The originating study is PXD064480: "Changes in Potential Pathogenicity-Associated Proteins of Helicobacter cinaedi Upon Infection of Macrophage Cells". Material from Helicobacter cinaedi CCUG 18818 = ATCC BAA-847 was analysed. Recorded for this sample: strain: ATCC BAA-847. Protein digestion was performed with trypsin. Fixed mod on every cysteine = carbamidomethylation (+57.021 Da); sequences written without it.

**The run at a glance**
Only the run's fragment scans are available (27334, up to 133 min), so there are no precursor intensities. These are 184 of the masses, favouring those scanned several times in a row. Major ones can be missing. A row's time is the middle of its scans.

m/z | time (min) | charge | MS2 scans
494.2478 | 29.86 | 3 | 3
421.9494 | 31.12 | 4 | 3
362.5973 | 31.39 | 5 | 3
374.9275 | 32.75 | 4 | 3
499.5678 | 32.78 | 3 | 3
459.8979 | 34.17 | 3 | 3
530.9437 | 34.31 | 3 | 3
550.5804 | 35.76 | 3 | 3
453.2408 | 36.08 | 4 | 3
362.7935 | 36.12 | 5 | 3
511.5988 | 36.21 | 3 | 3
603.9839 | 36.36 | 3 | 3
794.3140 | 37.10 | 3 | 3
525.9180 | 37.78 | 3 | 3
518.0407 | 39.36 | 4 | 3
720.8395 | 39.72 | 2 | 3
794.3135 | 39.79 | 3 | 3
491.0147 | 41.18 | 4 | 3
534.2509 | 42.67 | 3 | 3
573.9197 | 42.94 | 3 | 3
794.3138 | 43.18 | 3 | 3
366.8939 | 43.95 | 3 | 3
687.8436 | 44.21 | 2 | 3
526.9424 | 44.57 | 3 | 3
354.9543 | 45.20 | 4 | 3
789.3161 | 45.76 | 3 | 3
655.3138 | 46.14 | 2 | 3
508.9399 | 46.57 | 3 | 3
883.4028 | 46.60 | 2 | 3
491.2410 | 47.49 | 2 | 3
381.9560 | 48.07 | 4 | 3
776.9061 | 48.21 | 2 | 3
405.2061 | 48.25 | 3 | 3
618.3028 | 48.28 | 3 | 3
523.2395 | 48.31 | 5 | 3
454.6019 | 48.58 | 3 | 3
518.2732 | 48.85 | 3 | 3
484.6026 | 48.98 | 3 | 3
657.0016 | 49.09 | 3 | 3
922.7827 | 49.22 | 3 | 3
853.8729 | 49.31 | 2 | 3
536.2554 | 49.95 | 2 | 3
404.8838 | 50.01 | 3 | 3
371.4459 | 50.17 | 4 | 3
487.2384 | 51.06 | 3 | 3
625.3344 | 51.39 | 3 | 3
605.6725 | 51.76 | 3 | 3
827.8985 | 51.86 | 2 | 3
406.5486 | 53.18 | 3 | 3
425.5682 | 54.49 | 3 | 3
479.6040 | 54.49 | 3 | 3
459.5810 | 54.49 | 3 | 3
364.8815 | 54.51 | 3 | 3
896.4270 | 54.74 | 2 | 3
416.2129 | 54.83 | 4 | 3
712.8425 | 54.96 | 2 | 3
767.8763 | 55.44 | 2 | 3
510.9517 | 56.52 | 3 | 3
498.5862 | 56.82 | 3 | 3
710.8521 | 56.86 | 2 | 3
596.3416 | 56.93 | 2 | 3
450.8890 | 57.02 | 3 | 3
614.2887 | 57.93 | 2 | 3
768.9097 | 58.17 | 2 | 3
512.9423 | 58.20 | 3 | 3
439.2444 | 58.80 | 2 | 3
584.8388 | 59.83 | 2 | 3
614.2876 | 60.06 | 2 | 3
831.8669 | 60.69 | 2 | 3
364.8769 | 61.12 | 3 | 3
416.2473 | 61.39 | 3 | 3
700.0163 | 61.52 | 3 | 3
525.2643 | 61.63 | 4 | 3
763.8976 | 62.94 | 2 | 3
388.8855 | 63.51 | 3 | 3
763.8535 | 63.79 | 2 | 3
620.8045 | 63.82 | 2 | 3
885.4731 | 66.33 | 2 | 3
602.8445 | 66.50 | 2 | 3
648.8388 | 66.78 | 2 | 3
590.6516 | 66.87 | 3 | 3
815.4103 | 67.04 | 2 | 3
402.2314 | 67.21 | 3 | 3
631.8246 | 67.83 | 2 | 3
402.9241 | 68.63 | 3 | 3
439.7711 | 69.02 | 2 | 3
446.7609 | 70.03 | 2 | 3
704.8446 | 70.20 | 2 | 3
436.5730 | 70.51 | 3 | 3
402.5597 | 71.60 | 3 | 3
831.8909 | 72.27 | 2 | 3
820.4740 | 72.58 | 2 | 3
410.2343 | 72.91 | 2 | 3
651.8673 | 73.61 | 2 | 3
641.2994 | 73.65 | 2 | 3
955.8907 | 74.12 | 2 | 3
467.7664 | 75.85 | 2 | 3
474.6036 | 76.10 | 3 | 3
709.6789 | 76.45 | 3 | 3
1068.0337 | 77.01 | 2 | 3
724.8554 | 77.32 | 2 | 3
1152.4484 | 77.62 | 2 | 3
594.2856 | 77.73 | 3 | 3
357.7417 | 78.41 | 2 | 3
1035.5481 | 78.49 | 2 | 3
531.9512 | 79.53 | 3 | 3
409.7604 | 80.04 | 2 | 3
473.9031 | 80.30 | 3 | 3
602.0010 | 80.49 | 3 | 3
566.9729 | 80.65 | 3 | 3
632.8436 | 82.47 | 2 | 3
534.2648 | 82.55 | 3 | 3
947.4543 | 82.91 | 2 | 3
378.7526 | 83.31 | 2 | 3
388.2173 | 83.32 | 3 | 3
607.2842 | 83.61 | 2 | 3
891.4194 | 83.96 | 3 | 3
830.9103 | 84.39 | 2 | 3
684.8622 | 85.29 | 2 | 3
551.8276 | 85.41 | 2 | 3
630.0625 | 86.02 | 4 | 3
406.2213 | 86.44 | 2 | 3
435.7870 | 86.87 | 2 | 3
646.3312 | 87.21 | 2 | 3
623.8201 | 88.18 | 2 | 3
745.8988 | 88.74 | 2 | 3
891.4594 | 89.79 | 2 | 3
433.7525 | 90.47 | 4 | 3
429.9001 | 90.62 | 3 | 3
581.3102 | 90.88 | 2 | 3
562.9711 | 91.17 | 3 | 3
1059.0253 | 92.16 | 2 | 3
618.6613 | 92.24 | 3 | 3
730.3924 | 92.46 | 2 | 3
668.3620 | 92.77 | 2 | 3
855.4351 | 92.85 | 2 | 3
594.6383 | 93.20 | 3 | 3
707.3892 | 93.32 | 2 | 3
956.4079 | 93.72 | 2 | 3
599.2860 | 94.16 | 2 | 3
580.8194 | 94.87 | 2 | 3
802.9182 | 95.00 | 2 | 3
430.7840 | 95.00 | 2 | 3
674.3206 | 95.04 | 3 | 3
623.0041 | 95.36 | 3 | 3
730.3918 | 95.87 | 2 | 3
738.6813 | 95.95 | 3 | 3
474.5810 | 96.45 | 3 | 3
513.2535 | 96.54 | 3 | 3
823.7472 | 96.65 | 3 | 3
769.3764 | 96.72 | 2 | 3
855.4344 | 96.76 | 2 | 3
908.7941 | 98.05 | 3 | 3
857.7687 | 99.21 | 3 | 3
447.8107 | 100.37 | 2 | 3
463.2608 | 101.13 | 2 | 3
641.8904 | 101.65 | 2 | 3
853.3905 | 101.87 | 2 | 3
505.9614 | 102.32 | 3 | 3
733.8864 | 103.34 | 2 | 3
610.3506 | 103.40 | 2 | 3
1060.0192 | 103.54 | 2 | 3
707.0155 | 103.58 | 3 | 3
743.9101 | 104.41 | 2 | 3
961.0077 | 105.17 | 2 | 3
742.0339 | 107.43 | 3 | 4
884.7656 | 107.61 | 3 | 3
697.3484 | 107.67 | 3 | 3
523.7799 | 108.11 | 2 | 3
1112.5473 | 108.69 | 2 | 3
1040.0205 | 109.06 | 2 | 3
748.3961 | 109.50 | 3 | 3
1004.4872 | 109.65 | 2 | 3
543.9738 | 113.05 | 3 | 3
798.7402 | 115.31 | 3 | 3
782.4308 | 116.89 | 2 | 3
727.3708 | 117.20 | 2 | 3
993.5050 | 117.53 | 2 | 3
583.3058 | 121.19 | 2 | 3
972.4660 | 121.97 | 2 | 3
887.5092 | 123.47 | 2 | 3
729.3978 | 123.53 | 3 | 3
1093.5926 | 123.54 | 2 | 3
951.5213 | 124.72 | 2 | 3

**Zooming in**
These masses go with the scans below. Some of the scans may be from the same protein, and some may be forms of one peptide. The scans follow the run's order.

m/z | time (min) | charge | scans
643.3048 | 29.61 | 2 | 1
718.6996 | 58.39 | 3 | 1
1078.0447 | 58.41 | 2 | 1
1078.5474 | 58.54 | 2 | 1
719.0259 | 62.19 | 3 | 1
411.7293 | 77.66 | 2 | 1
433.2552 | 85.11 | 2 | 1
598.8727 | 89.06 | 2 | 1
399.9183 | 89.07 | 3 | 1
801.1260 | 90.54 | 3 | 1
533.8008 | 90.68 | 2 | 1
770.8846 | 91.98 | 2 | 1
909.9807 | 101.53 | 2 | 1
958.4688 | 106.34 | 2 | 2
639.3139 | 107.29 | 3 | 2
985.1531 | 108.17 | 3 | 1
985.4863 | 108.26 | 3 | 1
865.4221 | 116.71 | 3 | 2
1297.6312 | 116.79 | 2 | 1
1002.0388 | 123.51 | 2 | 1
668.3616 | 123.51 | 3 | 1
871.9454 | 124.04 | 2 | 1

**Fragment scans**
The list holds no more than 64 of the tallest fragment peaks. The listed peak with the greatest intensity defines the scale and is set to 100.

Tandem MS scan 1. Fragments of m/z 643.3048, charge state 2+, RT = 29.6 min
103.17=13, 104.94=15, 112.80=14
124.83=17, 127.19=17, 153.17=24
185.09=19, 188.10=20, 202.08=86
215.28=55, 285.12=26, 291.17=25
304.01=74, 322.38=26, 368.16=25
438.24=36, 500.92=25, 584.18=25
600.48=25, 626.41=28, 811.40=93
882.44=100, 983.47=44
Likeliest peptide: SNTTAGTNTFSGK (very strong, 99%)
Explained peaks:
- b2, 202.08
- b3-H2O, 285.12
- y3, 291.17
- y4, 438.24
- y8, 811.40
- y9, 882.44
- y10, 983.47

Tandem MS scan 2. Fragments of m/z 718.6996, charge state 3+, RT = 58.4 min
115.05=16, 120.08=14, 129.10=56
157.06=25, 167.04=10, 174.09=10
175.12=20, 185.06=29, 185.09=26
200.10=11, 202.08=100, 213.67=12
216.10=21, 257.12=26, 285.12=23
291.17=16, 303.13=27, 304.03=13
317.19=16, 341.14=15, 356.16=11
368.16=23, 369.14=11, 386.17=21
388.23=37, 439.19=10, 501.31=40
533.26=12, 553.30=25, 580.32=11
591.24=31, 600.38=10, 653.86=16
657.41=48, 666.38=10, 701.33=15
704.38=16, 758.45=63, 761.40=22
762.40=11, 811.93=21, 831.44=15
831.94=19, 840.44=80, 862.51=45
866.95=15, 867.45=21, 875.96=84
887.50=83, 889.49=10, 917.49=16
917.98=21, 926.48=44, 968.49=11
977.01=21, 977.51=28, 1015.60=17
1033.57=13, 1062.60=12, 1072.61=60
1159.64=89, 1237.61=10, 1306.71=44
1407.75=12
Relative to scan 1, the neutral mass is about 868.48 Da heavier. The peaks in common include that scan's b2. Shifted by that mass: that scan's y3 to 1159.64 (y12 here), y4 to 1306.71 (y13 here).
Likeliest peptide: SNTTAGTNTFSGKETGVIAAAR (very strong, 99%)
Explained peaks:
- immonium F, 120.08
- a2, 174.09
- y1, 175.12
- b2-NH3, 185.06
- b2, 202.08
- internal NT, 216.10
- b3-H2O, 285.12
- b3, 303.13
- y3, 317.19
- b4-H2O, 386.17
- y4, 388.23
- y5, 501.31
- y12 2+, 580.32
- y6, 600.38
- y13 2+, 653.86
- y7, 657.41
- y14 2+, 704.38
- y8, 758.45
- y15 2+, 761.40
- y16 2+, 811.93
- y17-H2O 2+, 831.44
- y17-NH3 2+, 831.94
- y17 2+, 840.44
- y18-H2O 2+, 866.95
- y18-NH3 2+, 867.45
- y18 2+, 875.96
- y9, 887.50
- y19-NH3 2+, 917.98
- y19 2+, 926.48
- y20-NH3 2+, 968.49
- y20 2+, 977.01
- y20 2+ isotope, 977.51
- y10, 1015.60
- y11, 1072.61
- y12, 1159.64
- y13, 1306.71
- y14, 1407.75
Apparently also in the isolation window: AQGM[Oxidation]GNPVIYVGSK/2 at m/z 718.87, with b2 200.10, b3 257.12, y3 291.17, y5 553.30, y8 862.51, y10 1033.57

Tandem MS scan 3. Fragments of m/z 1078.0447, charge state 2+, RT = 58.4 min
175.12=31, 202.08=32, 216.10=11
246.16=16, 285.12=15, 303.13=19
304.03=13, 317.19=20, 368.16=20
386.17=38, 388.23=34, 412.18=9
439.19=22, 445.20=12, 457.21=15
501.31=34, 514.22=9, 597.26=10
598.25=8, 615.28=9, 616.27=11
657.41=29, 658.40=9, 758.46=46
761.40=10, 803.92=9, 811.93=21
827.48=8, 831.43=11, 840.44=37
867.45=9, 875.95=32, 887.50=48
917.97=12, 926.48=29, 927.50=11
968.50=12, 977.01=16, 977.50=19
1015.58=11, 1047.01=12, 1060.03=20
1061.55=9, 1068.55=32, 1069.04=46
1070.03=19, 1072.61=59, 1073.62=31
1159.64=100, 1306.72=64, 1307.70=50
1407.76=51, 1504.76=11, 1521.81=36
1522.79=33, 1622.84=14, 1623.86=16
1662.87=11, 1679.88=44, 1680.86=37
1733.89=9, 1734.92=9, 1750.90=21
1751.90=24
Likeliest peptide: SNTTAGTNTFSGKETGVIAAAR via the M+1 peak (very strong, 99%)
Explained peaks:
- y1, 175.12
- b2, 202.08
- internal NT, 216.10
- y2, 246.16
- b3-H2O, 285.12
- b3, 303.13
- y3, 317.19
- b4-H2O, 386.17
- y4, 388.23
- b5-H2O, 457.21
- y5, 501.31
- b6-H2O, 514.22
- b7-H2O, 615.28
- b7-NH3, 616.27
- y7, 657.41
- y8, 758.46
- y15 2+, 761.40
- y16 2+, 811.93
- y17-H2O 2+, 831.43
- y17 2+, 840.44
- y18-NH3 2+, 867.45
- y18 2+, 875.95
- y9, 887.50
- y19-NH3 2+, 917.97
- y19 2+, 926.48
- y20-NH3 2+, 968.50
- y20 2+, 977.01
- y10, 1015.58
- precursor-H2O 2+, 1068.55
- precursor-NH3 2+, 1069.04
- y11, 1072.61
- y12, 1159.64
- y13, 1306.72
- y14, 1407.76
- y15-NH3, 1504.76
- y15, 1521.81
- y16, 1622.84
- y16 isotope, 1623.86
- y17-NH3, 1662.87
- y17, 1679.88
- y18-NH3, 1733.89
- y18, 1750.90
- y18 isotope, 1751.90

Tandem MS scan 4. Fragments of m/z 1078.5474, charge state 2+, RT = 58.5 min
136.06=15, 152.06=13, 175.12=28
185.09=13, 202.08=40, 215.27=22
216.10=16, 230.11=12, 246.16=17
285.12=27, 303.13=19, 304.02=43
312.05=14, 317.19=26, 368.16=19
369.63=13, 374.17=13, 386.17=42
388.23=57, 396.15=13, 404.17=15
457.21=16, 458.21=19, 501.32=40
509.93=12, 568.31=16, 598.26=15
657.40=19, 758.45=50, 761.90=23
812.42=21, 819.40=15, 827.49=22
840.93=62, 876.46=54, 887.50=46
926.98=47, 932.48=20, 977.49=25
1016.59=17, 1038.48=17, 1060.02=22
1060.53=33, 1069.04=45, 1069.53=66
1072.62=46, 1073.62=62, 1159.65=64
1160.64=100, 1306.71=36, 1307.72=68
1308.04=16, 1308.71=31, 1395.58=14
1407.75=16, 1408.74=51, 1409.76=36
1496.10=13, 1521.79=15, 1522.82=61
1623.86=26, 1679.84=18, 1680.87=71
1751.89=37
Likeliest peptide: SNTTAGTN[Deamidated]TFSGKETGVIAAAR via the M+1 peak (strong, 90%)
Explained peaks:
- y1, 175.12
- b2, 202.08
- internal NT, 216.10
- internal TAG, 230.11
- y2, 246.16
- b3-H2O, 285.12
- b3, 303.13
- y3, 317.19
- b4-H2O, 386.17
- y4, 388.23
- b4, 404.17
- b5-H2O, 457.21
- y5, 501.32
- y7, 657.40
- y8, 758.45
- y15 2+, 761.90
- y16 2+, 812.42
- y17 2+, 840.93
- y18 2+, 876.46
- y9, 887.50
- y19 2+, 926.98
- y20 2+, 977.49
- precursor-H2O 2+, 1069.04
- precursor-NH3 2+, 1069.53
- y11, 1072.62
- y11 isotope, 1073.62
- y12, 1159.65
- y12 isotope, 1160.64
- y13, 1306.71
- y14, 1407.75
- y14 isotope, 1408.74
- y16, 1623.86
- y17, 1680.87
- y18, 1751.89

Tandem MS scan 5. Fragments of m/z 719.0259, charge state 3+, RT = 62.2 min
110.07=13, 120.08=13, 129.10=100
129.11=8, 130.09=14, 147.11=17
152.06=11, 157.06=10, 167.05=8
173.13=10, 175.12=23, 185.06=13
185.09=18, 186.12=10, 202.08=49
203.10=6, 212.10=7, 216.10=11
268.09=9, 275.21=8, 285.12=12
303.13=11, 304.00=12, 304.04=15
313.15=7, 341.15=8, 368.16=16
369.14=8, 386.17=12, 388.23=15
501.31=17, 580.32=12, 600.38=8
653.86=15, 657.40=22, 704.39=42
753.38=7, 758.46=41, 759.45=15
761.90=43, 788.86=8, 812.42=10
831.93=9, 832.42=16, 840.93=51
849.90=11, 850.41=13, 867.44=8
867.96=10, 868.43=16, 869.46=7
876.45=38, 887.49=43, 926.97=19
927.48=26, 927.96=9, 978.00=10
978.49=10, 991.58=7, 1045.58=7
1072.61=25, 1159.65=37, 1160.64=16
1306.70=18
Against scan 2, the neutral mass is about 0.98 Da heavier. Shared peaks include that scan's y7, y8, y9, y11, y12, y12 2+, y13 2+ and y14 2+. Moved by the same mass, divided by the ion's charge: that scan's y15 2+ to 761.90, y16 2+ to 812.42, y17 2+ to 840.93, y18 2+ to 876.45, y19 2+ to 926.97.
Likeliest peptide: SNTTAGTN[Deamidated]TFSGKETGVIAAAR (very strong, 99%)
Explained peaks:
- immonium F, 120.08
- immonium R, 129.11
- y1, 175.12
- b2-NH3, 185.06
- internal TT-H2O, 185.09
- internal GK, 186.12
- b2, 202.08
- internal TT, 203.10
- internal NT, 216.10
- b3-H2O, 285.12
- b3, 303.13
- b4-H2O, 386.17
- y4, 388.23
- y5, 501.31
- y12 2+, 580.32
- y6, 600.38
- y13 2+, 653.86
- y7, 657.40
- y14 2+, 704.39
- y15-NH3 2+, 753.38
- y8, 758.46
- y15 2+, 761.90
- y16 2+, 812.42
- y17-H2O 2+, 831.93
- y17-NH3 2+, 832.42
- y17 2+, 840.93
- y18-H2O 2+, 867.44
- y18 2+, 876.45
- y9, 887.49
- y19 2+, 926.97
- y11, 1072.61
- y12, 1159.65

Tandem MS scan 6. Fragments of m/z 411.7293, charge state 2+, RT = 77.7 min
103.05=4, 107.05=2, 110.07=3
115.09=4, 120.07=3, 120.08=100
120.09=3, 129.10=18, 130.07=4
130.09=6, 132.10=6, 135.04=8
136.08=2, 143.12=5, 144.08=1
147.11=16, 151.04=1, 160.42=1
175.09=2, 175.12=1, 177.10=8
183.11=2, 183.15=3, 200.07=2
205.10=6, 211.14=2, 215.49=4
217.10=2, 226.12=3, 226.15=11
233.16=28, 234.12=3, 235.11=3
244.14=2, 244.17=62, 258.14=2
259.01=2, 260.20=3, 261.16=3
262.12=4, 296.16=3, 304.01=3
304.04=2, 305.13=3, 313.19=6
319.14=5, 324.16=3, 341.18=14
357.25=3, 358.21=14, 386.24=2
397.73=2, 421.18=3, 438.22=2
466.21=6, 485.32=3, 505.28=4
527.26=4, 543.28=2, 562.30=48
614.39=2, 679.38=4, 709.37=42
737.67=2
Likeliest peptide: IFGFNPK (very strong, 99%)
Explained peaks:
- immonium F, 120.08
- y1-H2O, 129.10
- y1-NH3, 130.09
- y1, 147.11
- internal FG-CO, 177.10
- internal FG, 205.10
- y2-H2O, 226.15
- a2, 233.16
- internal FN-CO, 234.12
- y2, 244.17
- b2, 261.16
- internal FN, 262.12
- internal GFN, 319.14
- y3-NH3, 341.18
- y3, 358.21
- internal FGFN, 466.21
- y4, 505.28
- y5, 562.30
- y6, 709.37

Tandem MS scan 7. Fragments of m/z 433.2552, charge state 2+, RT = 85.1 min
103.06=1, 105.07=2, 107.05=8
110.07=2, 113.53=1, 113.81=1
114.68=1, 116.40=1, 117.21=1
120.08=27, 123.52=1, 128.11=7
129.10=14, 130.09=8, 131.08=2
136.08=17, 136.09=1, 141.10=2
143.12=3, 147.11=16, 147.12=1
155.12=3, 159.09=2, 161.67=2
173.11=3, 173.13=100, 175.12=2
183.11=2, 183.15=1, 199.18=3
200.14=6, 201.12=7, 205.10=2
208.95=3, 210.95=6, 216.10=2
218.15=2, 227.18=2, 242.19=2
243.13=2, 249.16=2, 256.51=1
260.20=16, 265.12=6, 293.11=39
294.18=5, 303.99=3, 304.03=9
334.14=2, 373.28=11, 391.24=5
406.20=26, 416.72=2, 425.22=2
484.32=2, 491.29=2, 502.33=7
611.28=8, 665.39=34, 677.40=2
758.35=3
Likeliest peptide: SIYELLK (very strong, 99%)
Explained peaks:
- y1-H2O, 129.10
- y1-NH3, 130.09
- immonium Y, 136.08
- y1, 147.11
- a2, 173.13
- b2-H2O, 183.11
- internal LL-CO, 199.18
- b2, 201.12
- internal LL, 227.18
- y2-H2O, 242.19
- internal EL, 243.13
- y2, 260.20
- internal YE-CO, 265.12
- internal YE, 293.11
- y3, 373.28
- internal IYE, 406.20
- y4-H2O, 484.32
- y4, 502.33
- y5, 665.39

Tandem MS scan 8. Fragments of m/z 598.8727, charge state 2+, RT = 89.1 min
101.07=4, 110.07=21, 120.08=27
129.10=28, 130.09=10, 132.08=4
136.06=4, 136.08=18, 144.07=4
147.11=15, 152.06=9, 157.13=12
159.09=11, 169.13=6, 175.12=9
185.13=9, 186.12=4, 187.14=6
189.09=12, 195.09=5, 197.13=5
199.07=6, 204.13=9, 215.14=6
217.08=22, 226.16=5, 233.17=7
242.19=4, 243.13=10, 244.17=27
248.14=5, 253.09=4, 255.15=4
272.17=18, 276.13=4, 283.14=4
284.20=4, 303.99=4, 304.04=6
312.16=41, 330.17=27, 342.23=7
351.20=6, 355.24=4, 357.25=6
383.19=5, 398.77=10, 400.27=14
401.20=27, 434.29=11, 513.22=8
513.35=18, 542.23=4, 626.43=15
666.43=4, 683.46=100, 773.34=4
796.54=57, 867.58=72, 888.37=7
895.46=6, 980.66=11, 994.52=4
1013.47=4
Likeliest peptide: DTIALGLLKPR (very strong, 99%)
Explained peaks:
- internal IA-CO, 157.13
- y1, 175.12
- internal IA, 185.13
- internal TI-CO, 187.14
- a2, 189.09
- internal TI-H2O, 197.13
- b2-H2O, 199.07
- internal TI, 215.14
- b2, 217.08
- internal KP, 226.16
- internal LK, 242.19
- y2-NH3, 255.15
- y2, 272.17
- internal LGL, 284.20
- b3-H2O, 312.16
- b3, 330.17
- y6 2+, 342.23
- internal IALG, 355.24
- b4-H2O, 383.19
- y7 2+, 398.77
- y3, 400.27
- b4, 401.20
- y8 2+, 434.29
- y4, 513.35
- y5, 626.43
- y6-NH3, 666.43
- y6, 683.46
- y7, 796.54
- y8, 867.58
- y9, 980.66

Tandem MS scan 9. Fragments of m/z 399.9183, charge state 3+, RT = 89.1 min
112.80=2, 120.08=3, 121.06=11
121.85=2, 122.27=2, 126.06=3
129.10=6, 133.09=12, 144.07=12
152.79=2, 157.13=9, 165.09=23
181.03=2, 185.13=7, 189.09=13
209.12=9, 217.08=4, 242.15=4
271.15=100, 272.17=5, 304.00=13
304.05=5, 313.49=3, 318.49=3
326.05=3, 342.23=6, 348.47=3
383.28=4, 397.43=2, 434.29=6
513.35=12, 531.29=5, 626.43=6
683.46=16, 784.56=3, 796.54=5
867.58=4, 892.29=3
Likeliest peptide: DTIALGLLKPR via the M+1 peak (very strong, 99%)
Explained peaks:
- a2, 189.09
- b2, 217.08
- internal ALG, 242.15
- y2, 272.17
- y6 2+, 342.23
- y8 2+, 434.29
- y4, 513.35
- y5, 626.43
- y6, 683.46
- y7, 796.54
- y8, 867.58

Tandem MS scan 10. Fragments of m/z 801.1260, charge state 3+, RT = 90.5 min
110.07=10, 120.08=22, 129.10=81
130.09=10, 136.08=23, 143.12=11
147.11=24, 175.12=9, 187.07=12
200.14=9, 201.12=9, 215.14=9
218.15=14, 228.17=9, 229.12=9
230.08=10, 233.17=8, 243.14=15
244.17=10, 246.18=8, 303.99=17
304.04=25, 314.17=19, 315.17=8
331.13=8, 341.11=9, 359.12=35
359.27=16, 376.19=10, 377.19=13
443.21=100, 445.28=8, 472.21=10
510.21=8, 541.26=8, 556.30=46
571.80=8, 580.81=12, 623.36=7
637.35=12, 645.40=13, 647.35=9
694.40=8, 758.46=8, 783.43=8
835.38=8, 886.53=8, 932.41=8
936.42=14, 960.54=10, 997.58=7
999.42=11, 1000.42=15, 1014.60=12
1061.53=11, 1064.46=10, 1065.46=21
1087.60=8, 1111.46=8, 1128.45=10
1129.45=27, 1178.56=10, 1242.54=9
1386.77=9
Likeliest peptide: VKEILSHHSELIQQISINLAK via the M+1 peak (very strong, 99%)
Explained peaks:
- immonium H, 110.07
- y1-H2O, 129.10
- y1-NH3, 130.09
- y1, 147.11
- y2-H2O, 200.14
- y2-NH3, 201.12
- y2, 218.15
- b2, 228.17
- y4, 445.28
- b10-H2O 2+, 571.80
- b10 2+, 580.81
- b11 2+, 637.35
- y6, 645.40
- y7, 758.46
- y8, 886.53
- y9-NH3, 997.58
- y9, 1014.60
- b12, 1386.77

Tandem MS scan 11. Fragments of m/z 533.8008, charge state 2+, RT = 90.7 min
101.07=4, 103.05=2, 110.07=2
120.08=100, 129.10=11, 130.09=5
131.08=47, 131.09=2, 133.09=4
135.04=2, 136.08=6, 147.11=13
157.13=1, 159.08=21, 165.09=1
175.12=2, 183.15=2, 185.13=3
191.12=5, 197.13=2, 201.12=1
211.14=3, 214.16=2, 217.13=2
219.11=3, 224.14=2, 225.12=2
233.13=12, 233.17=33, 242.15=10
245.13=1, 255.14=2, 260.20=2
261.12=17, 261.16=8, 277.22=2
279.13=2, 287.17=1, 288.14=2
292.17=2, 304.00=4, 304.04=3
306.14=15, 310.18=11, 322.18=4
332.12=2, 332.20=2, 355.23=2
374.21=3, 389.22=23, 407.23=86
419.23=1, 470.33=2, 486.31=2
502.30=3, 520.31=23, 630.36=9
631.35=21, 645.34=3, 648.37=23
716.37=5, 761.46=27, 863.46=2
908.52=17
Likeliest peptide: SAFIQLPYK (very strong, 99%)
Explained peaks:
- immonium Q, 101.07
- immonium F, 120.08
- y1-H2O, 129.10
- y1-NH3, 130.09
- a2, 131.08
- immonium Y, 136.08
- y1, 147.11
- b2, 159.08
- internal LP-CO, 183.15
- internal AF-CO, 191.12
- internal LP, 211.14
- internal IQ-CO, 214.16
- internal AF, 219.11
- internal PY-CO, 233.13
- internal FI-CO, 233.17
- internal IQ, 242.15
- internal PY, 261.12
- internal FI, 261.16
- b3-H2O, 288.14
- y2-H2O, 292.17
- b3, 306.14
- y2, 310.18
- internal AFI, 332.20
- internal IQL, 355.23
- internal LPY, 374.21
- y3-H2O, 389.22
- y3, 407.23
- b4, 419.23
- y4, 520.31
- y5-NH3, 631.35
- y5, 648.37
- y6, 761.46
- y7, 908.52

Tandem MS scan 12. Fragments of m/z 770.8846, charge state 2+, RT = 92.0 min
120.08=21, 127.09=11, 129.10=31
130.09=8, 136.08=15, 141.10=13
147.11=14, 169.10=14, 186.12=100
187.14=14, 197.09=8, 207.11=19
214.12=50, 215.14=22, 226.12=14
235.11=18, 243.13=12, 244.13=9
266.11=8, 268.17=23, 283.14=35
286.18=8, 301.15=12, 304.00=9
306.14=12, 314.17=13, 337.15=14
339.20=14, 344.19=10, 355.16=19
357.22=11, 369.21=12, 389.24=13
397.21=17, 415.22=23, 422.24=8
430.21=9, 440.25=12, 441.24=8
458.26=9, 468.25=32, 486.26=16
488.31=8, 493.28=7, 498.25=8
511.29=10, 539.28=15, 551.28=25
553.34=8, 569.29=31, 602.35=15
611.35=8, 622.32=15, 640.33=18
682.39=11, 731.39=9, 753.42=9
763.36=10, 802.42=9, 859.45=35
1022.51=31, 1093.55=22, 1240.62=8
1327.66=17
Likeliest peptide: NVSFAYGAENVLEK (very strong, 99%)
Explained peaks:
- immonium F, 120.08
- y1-H2O, 129.10
- y1-NH3, 130.09
- immonium Y, 136.08
- y1, 147.11
- a2, 186.12
- b2-NH3, 197.09
- internal SF-CO, 207.11
- b2, 214.12
- internal LE-CO, 215.14
- internal SF, 235.11
- internal LE, 243.13
- b3-H2O, 283.14
- b3, 301.15
- internal SFA, 306.14
- y3, 389.24
- b4-H2O, 430.21
- y4, 488.31
- y5, 602.35
- y6, 731.39
- y7, 802.42
- y8, 859.45
- y9, 1022.51
- y10, 1093.55
- y11, 1240.62
- y12, 1327.66

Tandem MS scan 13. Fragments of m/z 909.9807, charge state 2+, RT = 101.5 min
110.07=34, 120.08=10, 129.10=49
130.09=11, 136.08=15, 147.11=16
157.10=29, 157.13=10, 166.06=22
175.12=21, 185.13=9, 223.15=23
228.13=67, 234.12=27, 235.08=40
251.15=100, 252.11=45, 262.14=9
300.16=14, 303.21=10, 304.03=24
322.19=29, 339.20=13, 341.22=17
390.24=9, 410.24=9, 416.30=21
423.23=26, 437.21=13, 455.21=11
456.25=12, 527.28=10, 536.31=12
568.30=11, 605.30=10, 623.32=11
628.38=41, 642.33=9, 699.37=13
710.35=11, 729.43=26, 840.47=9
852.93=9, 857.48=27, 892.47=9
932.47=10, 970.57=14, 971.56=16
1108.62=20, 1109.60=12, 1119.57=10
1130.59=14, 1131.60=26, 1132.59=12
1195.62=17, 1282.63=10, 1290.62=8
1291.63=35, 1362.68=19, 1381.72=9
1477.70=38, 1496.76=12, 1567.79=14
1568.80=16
Likeliest peptide: unidentified

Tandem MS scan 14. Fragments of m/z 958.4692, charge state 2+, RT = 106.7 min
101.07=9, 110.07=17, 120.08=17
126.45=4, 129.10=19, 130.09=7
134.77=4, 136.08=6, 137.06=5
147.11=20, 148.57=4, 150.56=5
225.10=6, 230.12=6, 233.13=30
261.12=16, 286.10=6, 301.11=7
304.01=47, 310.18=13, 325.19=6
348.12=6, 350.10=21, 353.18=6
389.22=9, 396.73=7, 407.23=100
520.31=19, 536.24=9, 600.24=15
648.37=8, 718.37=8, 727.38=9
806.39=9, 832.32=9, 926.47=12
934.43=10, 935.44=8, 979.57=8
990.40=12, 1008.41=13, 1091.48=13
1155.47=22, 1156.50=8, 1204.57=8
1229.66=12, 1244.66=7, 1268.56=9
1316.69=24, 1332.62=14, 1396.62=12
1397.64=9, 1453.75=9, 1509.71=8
Relative to scan 11, the neutral mass is about 849.34 Da heavier. The peaks in common include that scan's y1, y2, y3, y4 and y5. Moved by the same mass: scan 11's b2 to 1008.41 (b9 here), b3 to 1155.47 (b10 here), b4 to 1268.56 (b11 here).
Likeliest peptide: DSM[Oxidation]IHSYSAFIQLPYK (very strong, 99%)
Explained peaks:
- immonium Q, 101.07
- immonium H, 110.07
- immonium F, 120.08
- y1-H2O, 129.10
- y1-NH3, 130.09
- immonium Y, 136.08
- y1, 147.11
- internal HS, 225.10
- internal M[Oxidation]I, 261.12
- b3-CH4SO, 286.10
- y2, 310.18
- b3, 350.10
- y3-H2O, 389.22
- y3, 407.23
- y4, 520.31
- b5-CH4SO, 536.24
- b5, 600.24
- y5, 648.37
- y12-H2O 2+, 718.37
- y12 2+, 727.38
- b7-H2O, 832.32
- precursor-CH4SO 2+, 926.47
- y8, 979.57
- b9-H2O, 990.40
- b9, 1008.41
- b10-CH4SO, 1091.48
- b10, 1155.47
- y10, 1229.66
- b11, 1268.56
- y11, 1316.69
- b12-CH4SO, 1332.62
- b12, 1396.62
- y12, 1453.75
- b13, 1509.71

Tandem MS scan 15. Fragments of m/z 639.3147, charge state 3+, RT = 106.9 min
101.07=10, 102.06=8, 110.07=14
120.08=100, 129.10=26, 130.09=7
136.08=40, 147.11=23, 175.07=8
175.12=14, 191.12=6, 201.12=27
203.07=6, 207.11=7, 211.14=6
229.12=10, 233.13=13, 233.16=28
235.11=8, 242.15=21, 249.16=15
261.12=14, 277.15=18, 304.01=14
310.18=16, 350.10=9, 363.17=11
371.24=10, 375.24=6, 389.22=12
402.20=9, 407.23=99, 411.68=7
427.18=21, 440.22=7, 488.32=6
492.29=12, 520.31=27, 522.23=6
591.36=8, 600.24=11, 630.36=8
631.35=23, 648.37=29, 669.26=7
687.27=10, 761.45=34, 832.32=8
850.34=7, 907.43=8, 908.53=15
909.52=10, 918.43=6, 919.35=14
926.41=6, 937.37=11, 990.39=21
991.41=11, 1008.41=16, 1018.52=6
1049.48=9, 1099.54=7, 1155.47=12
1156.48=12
The same neutral mass as scan 14, at another charge and at about the same time. The peaks in common include that scan's b5, b9, b10, y1, y2, y3, y4 and y5.
Likeliest peptide: DSM[Oxidation]IHSYSAFIQLPYK (very strong, 99%)
Explained peaks:
- immonium Q, 101.07
- immonium H, 110.07
- immonium F, 120.08
- y1-H2O, 129.10
- y1-NH3, 130.09
- immonium Y, 136.08
- y1, 147.11
- a2, 175.07
- b2, 203.07
- internal LP, 211.14
- internal PY-CO, 233.13
- internal IQ, 242.15
- internal PY, 261.12
- y2, 310.18
- b3, 350.10
- y3-H2O, 389.22
- y3, 407.23
- y4, 520.31
- b5, 600.24
- y5-NH3, 631.35
- y5, 648.37
- b6-H2O, 669.26
- b6, 687.27
- y6, 761.45
- b7-H2O, 832.32
- b7, 850.34
- b8, 937.37
- b9-H2O, 990.39
- b9, 1008.41
- b10, 1155.47
- b10 isotope, 1156.48

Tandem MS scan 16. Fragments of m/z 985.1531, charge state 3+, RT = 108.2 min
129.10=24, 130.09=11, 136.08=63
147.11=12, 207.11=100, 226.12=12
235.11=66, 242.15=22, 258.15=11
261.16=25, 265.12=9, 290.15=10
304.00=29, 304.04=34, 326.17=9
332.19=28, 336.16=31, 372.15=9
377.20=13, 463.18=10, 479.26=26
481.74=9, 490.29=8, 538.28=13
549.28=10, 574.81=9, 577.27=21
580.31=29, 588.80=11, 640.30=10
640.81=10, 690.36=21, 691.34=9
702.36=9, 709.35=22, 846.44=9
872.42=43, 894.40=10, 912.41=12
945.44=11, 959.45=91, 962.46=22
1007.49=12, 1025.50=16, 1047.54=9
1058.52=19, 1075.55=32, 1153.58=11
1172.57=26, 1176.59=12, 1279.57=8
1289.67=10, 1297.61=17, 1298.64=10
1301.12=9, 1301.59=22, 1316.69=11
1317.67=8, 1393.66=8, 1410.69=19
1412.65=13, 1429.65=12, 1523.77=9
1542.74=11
Likeliest peptide: AYTPLDNHIQSGILQENVSYETFANK via the M+1 peak (very strong, 99%)
Explained peaks:
- y1-H2O, 129.10
- y1-NH3, 130.09
- immonium Y, 136.08
- y1, 147.11
- a2, 207.11
- b2, 235.11
- internal IQ, 242.15
- internal SGI, 258.15
- y2, 261.16
- internal YT, 265.12
- internal PLD, 326.17
- y3, 332.19
- b3, 336.16
- internal QEN, 372.15
- y4, 479.26
- internal PLDNH, 577.27
- y5, 580.31
- b12-H2O 2+, 640.30
- b12-NH3 2+, 640.81
- internal PLDNHI, 690.36
- y6-H2O, 691.34
- y6, 709.35
- y7, 872.42
- b8-H2O, 894.40
- b8, 912.41
- y8, 959.45
- b9-H2O, 1007.49
- b9, 1025.50
- y9, 1058.52
- b10, 1153.58
- y10, 1172.57
- b12, 1297.61
- y11, 1301.59
- b13-NH3, 1393.66
- b13, 1410.69
- y12-NH3, 1412.65
- y12, 1429.65
- b14, 1523.77
- y13, 1542.74

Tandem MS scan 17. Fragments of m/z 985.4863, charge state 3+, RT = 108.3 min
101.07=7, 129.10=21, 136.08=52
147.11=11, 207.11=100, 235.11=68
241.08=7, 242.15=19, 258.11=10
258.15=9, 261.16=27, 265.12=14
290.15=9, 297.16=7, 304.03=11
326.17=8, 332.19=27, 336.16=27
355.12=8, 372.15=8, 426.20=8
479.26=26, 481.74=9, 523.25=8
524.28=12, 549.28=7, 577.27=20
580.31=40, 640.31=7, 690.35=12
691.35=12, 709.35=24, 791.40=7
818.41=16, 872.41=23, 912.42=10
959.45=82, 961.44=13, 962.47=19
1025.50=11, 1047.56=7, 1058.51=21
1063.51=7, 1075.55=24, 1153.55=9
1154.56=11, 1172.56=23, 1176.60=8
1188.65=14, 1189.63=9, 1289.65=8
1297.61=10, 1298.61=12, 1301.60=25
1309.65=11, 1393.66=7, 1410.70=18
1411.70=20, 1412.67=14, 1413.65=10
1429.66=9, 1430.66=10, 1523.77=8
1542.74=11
Likeliest peptide: AYTPLDNHIQSGILQENVSYETFANK via the M+2 peak (very strong, 99%)
Explained peaks:
- immonium Q, 101.07
- y1-H2O, 129.10
- immonium Y, 136.08
- y1, 147.11
- a2, 207.11
- b2, 235.11
- internal IQ, 242.15
- internal QE, 258.11
- internal SGI, 258.15
- y2, 261.16
- internal YT, 265.12
- internal PLD, 326.17
- y3, 332.19
- b3, 336.16
- internal QEN, 372.15
- y4, 479.26
- internal PLDNH, 577.27
- y5, 580.31
- b12-H2O 2+, 640.31
- internal PLDNHI, 690.35
- internal PLDNHI isotope, 691.35
- y6, 709.35
- y7, 872.41
- b8, 912.42
- y8, 959.45
- b9, 1025.50
- y9, 1058.51
- b10, 1153.55
- y10-H2O, 1154.56
- y10, 1172.56
- b12, 1297.61
- b12 isotope, 1298.61
- y11, 1301.60
- b13-NH3, 1393.66
- b13, 1410.70
- b13 isotope, 1411.70
- y12, 1429.66
- y12 isotope, 1430.66
- b14, 1523.77
- y13, 1542.74

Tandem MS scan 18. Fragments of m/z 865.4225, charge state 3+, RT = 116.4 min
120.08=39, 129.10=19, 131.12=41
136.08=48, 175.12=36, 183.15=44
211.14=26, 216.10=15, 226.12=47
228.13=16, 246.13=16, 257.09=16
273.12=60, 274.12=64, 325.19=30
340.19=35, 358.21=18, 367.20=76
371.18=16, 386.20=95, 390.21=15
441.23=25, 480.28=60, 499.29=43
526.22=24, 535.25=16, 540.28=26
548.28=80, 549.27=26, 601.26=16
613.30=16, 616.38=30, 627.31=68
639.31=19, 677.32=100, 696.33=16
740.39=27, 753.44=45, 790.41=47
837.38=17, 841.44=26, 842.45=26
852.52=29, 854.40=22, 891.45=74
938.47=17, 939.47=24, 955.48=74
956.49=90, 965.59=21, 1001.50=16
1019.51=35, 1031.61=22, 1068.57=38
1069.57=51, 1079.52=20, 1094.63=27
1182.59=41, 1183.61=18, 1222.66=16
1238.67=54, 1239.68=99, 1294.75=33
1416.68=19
Likeliest peptide: VSSNFTFAPQVSFYQTIEGTSGAR (very strong, 99%)
Explained peaks:
- immonium F, 120.08
- immonium Y, 136.08
- y1, 175.12
- internal SGA, 216.10
- internal PQV, 325.19
- y4, 390.21
- b5, 535.25
- y6, 548.28
- y7, 677.32
- y8, 790.41
- b8-NH3, 837.38
- b8, 854.40
- y9, 891.45
- y10-H2O, 1001.50
- y10, 1019.51
- b10, 1079.52
- y11, 1182.59
- y13, 1416.68

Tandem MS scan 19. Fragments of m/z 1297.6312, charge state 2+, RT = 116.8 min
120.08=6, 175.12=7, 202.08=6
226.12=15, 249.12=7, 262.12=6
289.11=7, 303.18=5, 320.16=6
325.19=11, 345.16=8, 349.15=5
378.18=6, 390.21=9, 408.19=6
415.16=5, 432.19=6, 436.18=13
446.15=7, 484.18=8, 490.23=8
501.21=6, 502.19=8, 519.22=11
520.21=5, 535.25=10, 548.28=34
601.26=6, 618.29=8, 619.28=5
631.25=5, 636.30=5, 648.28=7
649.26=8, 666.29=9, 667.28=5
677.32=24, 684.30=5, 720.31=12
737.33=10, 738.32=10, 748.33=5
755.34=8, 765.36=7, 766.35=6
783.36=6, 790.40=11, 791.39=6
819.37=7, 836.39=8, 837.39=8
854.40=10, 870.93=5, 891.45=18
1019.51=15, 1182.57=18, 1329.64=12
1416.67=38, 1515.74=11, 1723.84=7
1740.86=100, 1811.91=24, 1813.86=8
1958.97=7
Same neutral mass as scan 18, in a different charge state and at about the same time. Recurring here: scan 18's y4, y6, y7, y8, y9, y10, y11 and y13.
Likeliest peptide: VSSNFTFAPQVSFYQTIEGTSGAR (very strong, 99%)
Explained peaks:
- immonium F, 120.08
- y1, 175.12
- internal SN, 202.08
- internal PQ, 226.12
- internal FT, 249.12
- internal NF, 262.12
- internal SSN, 289.11
- y3, 303.18
- internal TFA, 320.16
- internal PQV, 325.19
- internal SNF, 349.15
- y4, 390.21
- internal SSNF, 436.18
- b5, 535.25
- y6, 548.28
- b6-H2O, 618.29
- b6-NH3, 619.28
- b6, 636.30
- y7, 677.32
- b7-H2O, 765.36
- b7-NH3, 766.35
- b7, 783.36
- y8, 790.40
- b8-H2O, 836.39
- b8-NH3, 837.39
- b8, 854.40
- y16 2+, 870.93
- y9, 891.45
- y10, 1019.51
- y11, 1182.57
- y12, 1329.64
- y13, 1416.67
- y14, 1515.74
- y16-NH3, 1723.84
- y16, 1740.86
- y17, 1811.91
- y18, 1958.97

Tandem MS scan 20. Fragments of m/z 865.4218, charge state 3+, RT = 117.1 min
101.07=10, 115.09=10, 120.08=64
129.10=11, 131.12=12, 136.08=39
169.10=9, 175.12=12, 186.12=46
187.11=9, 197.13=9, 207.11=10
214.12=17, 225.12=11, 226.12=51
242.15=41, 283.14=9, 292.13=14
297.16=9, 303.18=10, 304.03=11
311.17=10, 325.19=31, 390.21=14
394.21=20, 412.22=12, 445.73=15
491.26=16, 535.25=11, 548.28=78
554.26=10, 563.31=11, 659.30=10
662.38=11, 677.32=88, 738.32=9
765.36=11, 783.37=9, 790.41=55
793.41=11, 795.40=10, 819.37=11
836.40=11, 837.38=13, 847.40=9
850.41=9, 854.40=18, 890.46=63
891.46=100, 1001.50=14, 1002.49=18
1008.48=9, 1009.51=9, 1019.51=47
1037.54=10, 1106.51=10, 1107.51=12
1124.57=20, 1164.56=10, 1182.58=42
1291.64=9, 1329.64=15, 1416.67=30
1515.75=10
The same precursor as scan 18. Shared peaks include that scan's y4, y6, y7, y8, y9, y10, y11 and y13.
Likeliest peptide: VSSNFTFAPQVSFYQTIEGTSGAR (very strong, 99%)
Explained peaks:
- immonium Q, 101.07
- immonium F, 120.08
- immonium Y, 136.08
- b2-H2O, 169.10
- y1, 175.12
- b2, 187.11
- internal PQ, 226.12
- internal YQ, 292.13
- internal APQ, 297.16
- y3, 303.18
- internal PQV, 325.19
- y4, 390.21
- internal PQVS, 412.22
- y5, 491.26
- b5, 535.25
- y6, 548.28
- y7, 677.32
- b7-H2O, 765.36
- b7, 783.37
- y8, 790.41
- b8-H2O, 836.40
- b8-NH3, 837.38
- b8, 854.40
- y9, 891.46
- y10-H2O, 1001.50
- y10-NH3, 1002.49
- y10, 1019.51
- y11-H2O, 1164.56
- y11, 1182.58
- y12, 1329.64
- y13, 1416.67
- y14, 1515.75

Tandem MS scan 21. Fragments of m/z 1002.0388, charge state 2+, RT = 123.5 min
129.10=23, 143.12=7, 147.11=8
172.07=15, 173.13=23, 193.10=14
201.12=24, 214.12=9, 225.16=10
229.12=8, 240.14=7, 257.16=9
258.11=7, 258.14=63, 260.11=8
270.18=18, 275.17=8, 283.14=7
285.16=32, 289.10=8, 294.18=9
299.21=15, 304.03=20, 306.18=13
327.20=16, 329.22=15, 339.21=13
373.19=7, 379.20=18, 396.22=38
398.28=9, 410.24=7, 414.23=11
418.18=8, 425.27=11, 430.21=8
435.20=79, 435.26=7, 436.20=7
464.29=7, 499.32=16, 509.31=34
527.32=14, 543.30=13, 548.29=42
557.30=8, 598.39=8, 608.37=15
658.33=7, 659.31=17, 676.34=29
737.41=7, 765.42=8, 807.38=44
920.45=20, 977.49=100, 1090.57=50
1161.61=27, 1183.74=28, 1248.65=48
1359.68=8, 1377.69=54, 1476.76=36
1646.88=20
Likeliest peptide: SLGVGLVESAIGLMQICQK (very strong, 99%)
Explained peaks:
- y1-H2O, 129.10
- y1, 147.11
- a2, 173.13
- b2, 201.12
- internal GVG, 214.12
- internal VE, 229.12
- b3-H2O, 240.14
- y2-H2O, 257.16
- b3, 258.14
- internal MQ, 260.11
- internal LGV, 270.18
- y2, 275.17
- internal CQ, 289.10
- internal LGVG, 327.20
- b4-H2O, 339.21
- internal LMQ, 373.19
- b5-H2O, 396.22
- b5, 414.23
- y3-NH3, 418.18
- internal GLMQ, 430.21
- y3, 435.20
- a6, 499.32
- b6-H2O, 509.31
- b6, 527.32
- y4, 548.29
- b7-H2O, 608.37
- y5-NH3, 659.31
- y5, 676.34
- b8-H2O, 737.41
- y6, 807.38
- y8, 977.49
- y9, 1090.57
- y10, 1161.61
- y11, 1248.65
- y12-H2O, 1359.68
- y12, 1377.69
- y13, 1476.76
- y15, 1646.88

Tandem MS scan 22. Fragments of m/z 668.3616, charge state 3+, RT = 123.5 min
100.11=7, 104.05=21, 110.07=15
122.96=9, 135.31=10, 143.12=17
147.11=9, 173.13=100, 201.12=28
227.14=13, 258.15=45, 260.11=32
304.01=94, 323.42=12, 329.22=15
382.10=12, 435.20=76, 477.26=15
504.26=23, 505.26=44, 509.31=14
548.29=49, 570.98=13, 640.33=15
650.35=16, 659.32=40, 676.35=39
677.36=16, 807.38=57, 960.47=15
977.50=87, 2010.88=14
The same neutral mass as scan 21, at another charge and at about the same time. The peaks in common include scan 21's b2, b3, y1, y3, y4, y5, y6 and y8.
Likeliest peptide: SLGVGLVESAIGLMQICQK (strong, 90%)
Explained peaks:
- immonium M, 104.05
- y1, 147.11
- a2, 173.13
- b2, 201.12
- b3, 258.15
- internal MQ, 260.11
- y3, 435.20
- b6-H2O, 509.31
- y4, 548.29
- y5-NH3, 659.32
- y5, 676.35
- y6, 807.38
- y8-NH3, 960.47
- y8, 977.50

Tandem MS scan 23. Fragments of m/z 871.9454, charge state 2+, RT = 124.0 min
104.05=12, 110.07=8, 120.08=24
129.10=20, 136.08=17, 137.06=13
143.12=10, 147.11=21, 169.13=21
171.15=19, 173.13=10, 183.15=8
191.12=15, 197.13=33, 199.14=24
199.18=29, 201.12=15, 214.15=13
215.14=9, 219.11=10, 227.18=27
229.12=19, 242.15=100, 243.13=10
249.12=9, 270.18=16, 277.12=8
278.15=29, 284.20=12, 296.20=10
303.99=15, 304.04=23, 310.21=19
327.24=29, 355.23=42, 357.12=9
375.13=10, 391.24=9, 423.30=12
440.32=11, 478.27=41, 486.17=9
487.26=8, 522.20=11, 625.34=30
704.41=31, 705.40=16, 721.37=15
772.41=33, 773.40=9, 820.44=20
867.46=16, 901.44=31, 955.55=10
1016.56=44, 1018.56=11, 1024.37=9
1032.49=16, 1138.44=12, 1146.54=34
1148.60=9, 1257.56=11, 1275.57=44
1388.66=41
Likeliest peptide: AGILLENMEFFSIMK (very strong, 99%)
Explained peaks:
- immonium M, 104.05
- immonium F, 120.08
- y1-H2O, 129.10
- y1, 147.11
- internal SI-CO, 173.13
- internal IL-CO, 199.18
- internal SI, 201.12
- a3, 214.15
- internal LE-CO, 215.14
- internal IL, 227.18
- b3, 242.15
- internal LE, 243.13
- internal EF-CO, 249.12
- internal EF, 277.12
- y2, 278.15
- internal GIL, 284.20
- a4, 327.24
- b4, 355.23
- internal ENM-H2O, 357.12
- internal ENM, 375.13
- y3, 391.24
- y4, 478.27
- internal NMEF, 522.20
- y5, 625.34
- y6, 772.41
- y7, 901.44
- y8, 1032.49
- y9, 1146.54
- y10-H2O, 1257.56
- y10, 1275.57
- y11, 1388.66

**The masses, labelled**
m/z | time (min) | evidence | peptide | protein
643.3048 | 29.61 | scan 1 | SNTTAGTNTFSGK | Outer membrane protein (A0AAI8QH29)
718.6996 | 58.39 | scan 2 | SNTTAGTNTFSGKETGVIAAAR | Outer membrane protein (A0AAI8QH29)
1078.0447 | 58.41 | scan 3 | SNTTAGTNTFSGKETGVIAAAR via the M+1 peak | Outer membrane protein (A0AAI8QH29)
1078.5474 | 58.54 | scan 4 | SNTTAGTN[Deamidated]TFSGKETGVIAAAR via the M+1 peak | Outer membrane protein (A0AAI8QH29)
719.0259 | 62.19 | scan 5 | SNTTAGTN[Deamidated]TFSGKETGVIAAAR | Outer membrane protein (A0AAI8QH29)
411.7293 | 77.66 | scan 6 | IFGFNPK | fecE
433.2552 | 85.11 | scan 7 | SIYELLK | fecE
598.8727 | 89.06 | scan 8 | DTIALGLLKPR | fecE
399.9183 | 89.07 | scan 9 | DTIALGLLKPR via the M+1 peak | fecE
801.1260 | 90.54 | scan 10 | VKEILSHHSELIQQISINLAK via the M+1 peak | Purine nucleoside phosphorylase (A0AAI8MR56)
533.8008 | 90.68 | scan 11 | SAFIQLPYK | Outer membrane protein (A0AAI8QH29)
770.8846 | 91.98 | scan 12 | NVSFAYGAENVLEK | fecE
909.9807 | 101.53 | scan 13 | unassigned | -
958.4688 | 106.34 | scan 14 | DSM[Oxidation]IHSYSAFIQLPYK | Outer membrane protein (A0AAI8QH29)
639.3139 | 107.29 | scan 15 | DSM[Oxidation]IHSYSAFIQLPYK | Outer membrane protein (A0AAI8QH29)
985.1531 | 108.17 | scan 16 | AYTPLDNHIQSGILQENVSYETFANK via the M+1 peak | Purine nucleoside phosphorylase (A0AAI8MR56)
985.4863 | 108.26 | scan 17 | AYTPLDNHIQSGILQENVSYETFANK via the M+2 peak | Purine nucleoside phosphorylase (A0AAI8MR56)
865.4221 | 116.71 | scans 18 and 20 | VSSNFTFAPQVSFYQTIEGTSGAR | Outer membrane protein (A0AAI8QH29)
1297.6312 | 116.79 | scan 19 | VSSNFTFAPQVSFYQTIEGTSGAR | Outer membrane protein (A0AAI8QH29)
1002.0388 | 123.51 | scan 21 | SLGVGLVESAIGLMQICQK | Purine nucleoside phosphorylase (A0AAI8MR56)
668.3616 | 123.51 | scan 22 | SLGVGLVESAIGLMQICQK | Purine nucleoside phosphorylase (A0AAI8MR56)
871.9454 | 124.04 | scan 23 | AGILLENMEFFSIMK | Purine nucleoside phosphorylase (A0AAI8MR56)

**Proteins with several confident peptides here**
- Scans 1, 2, 3, 4, 5, 11, 14, 15, 18, 19 and 20: 5 peptides of Outer membrane protein (HCBAA847_1133, A0AAI8QH29). These scans cover residues 323-384 of its 389 residues.
- Scans 6, 7, 8, 9 and 12: 4 peptides of ABC transporter, ATP-binding protein (fecE, A0AAI8MM27). These scans cover residues 6-19, 88-105 and 168-174 of its 308 residues.
- Scans 10, 16, 17, 21, 22 and 23: 4 peptides of Purine nucleoside phosphorylase (HCBAA847_2332, A0AAI8MR56). These scans cover residues 16-34, 76-101, 123-137 and 171-191 of its 195 residues.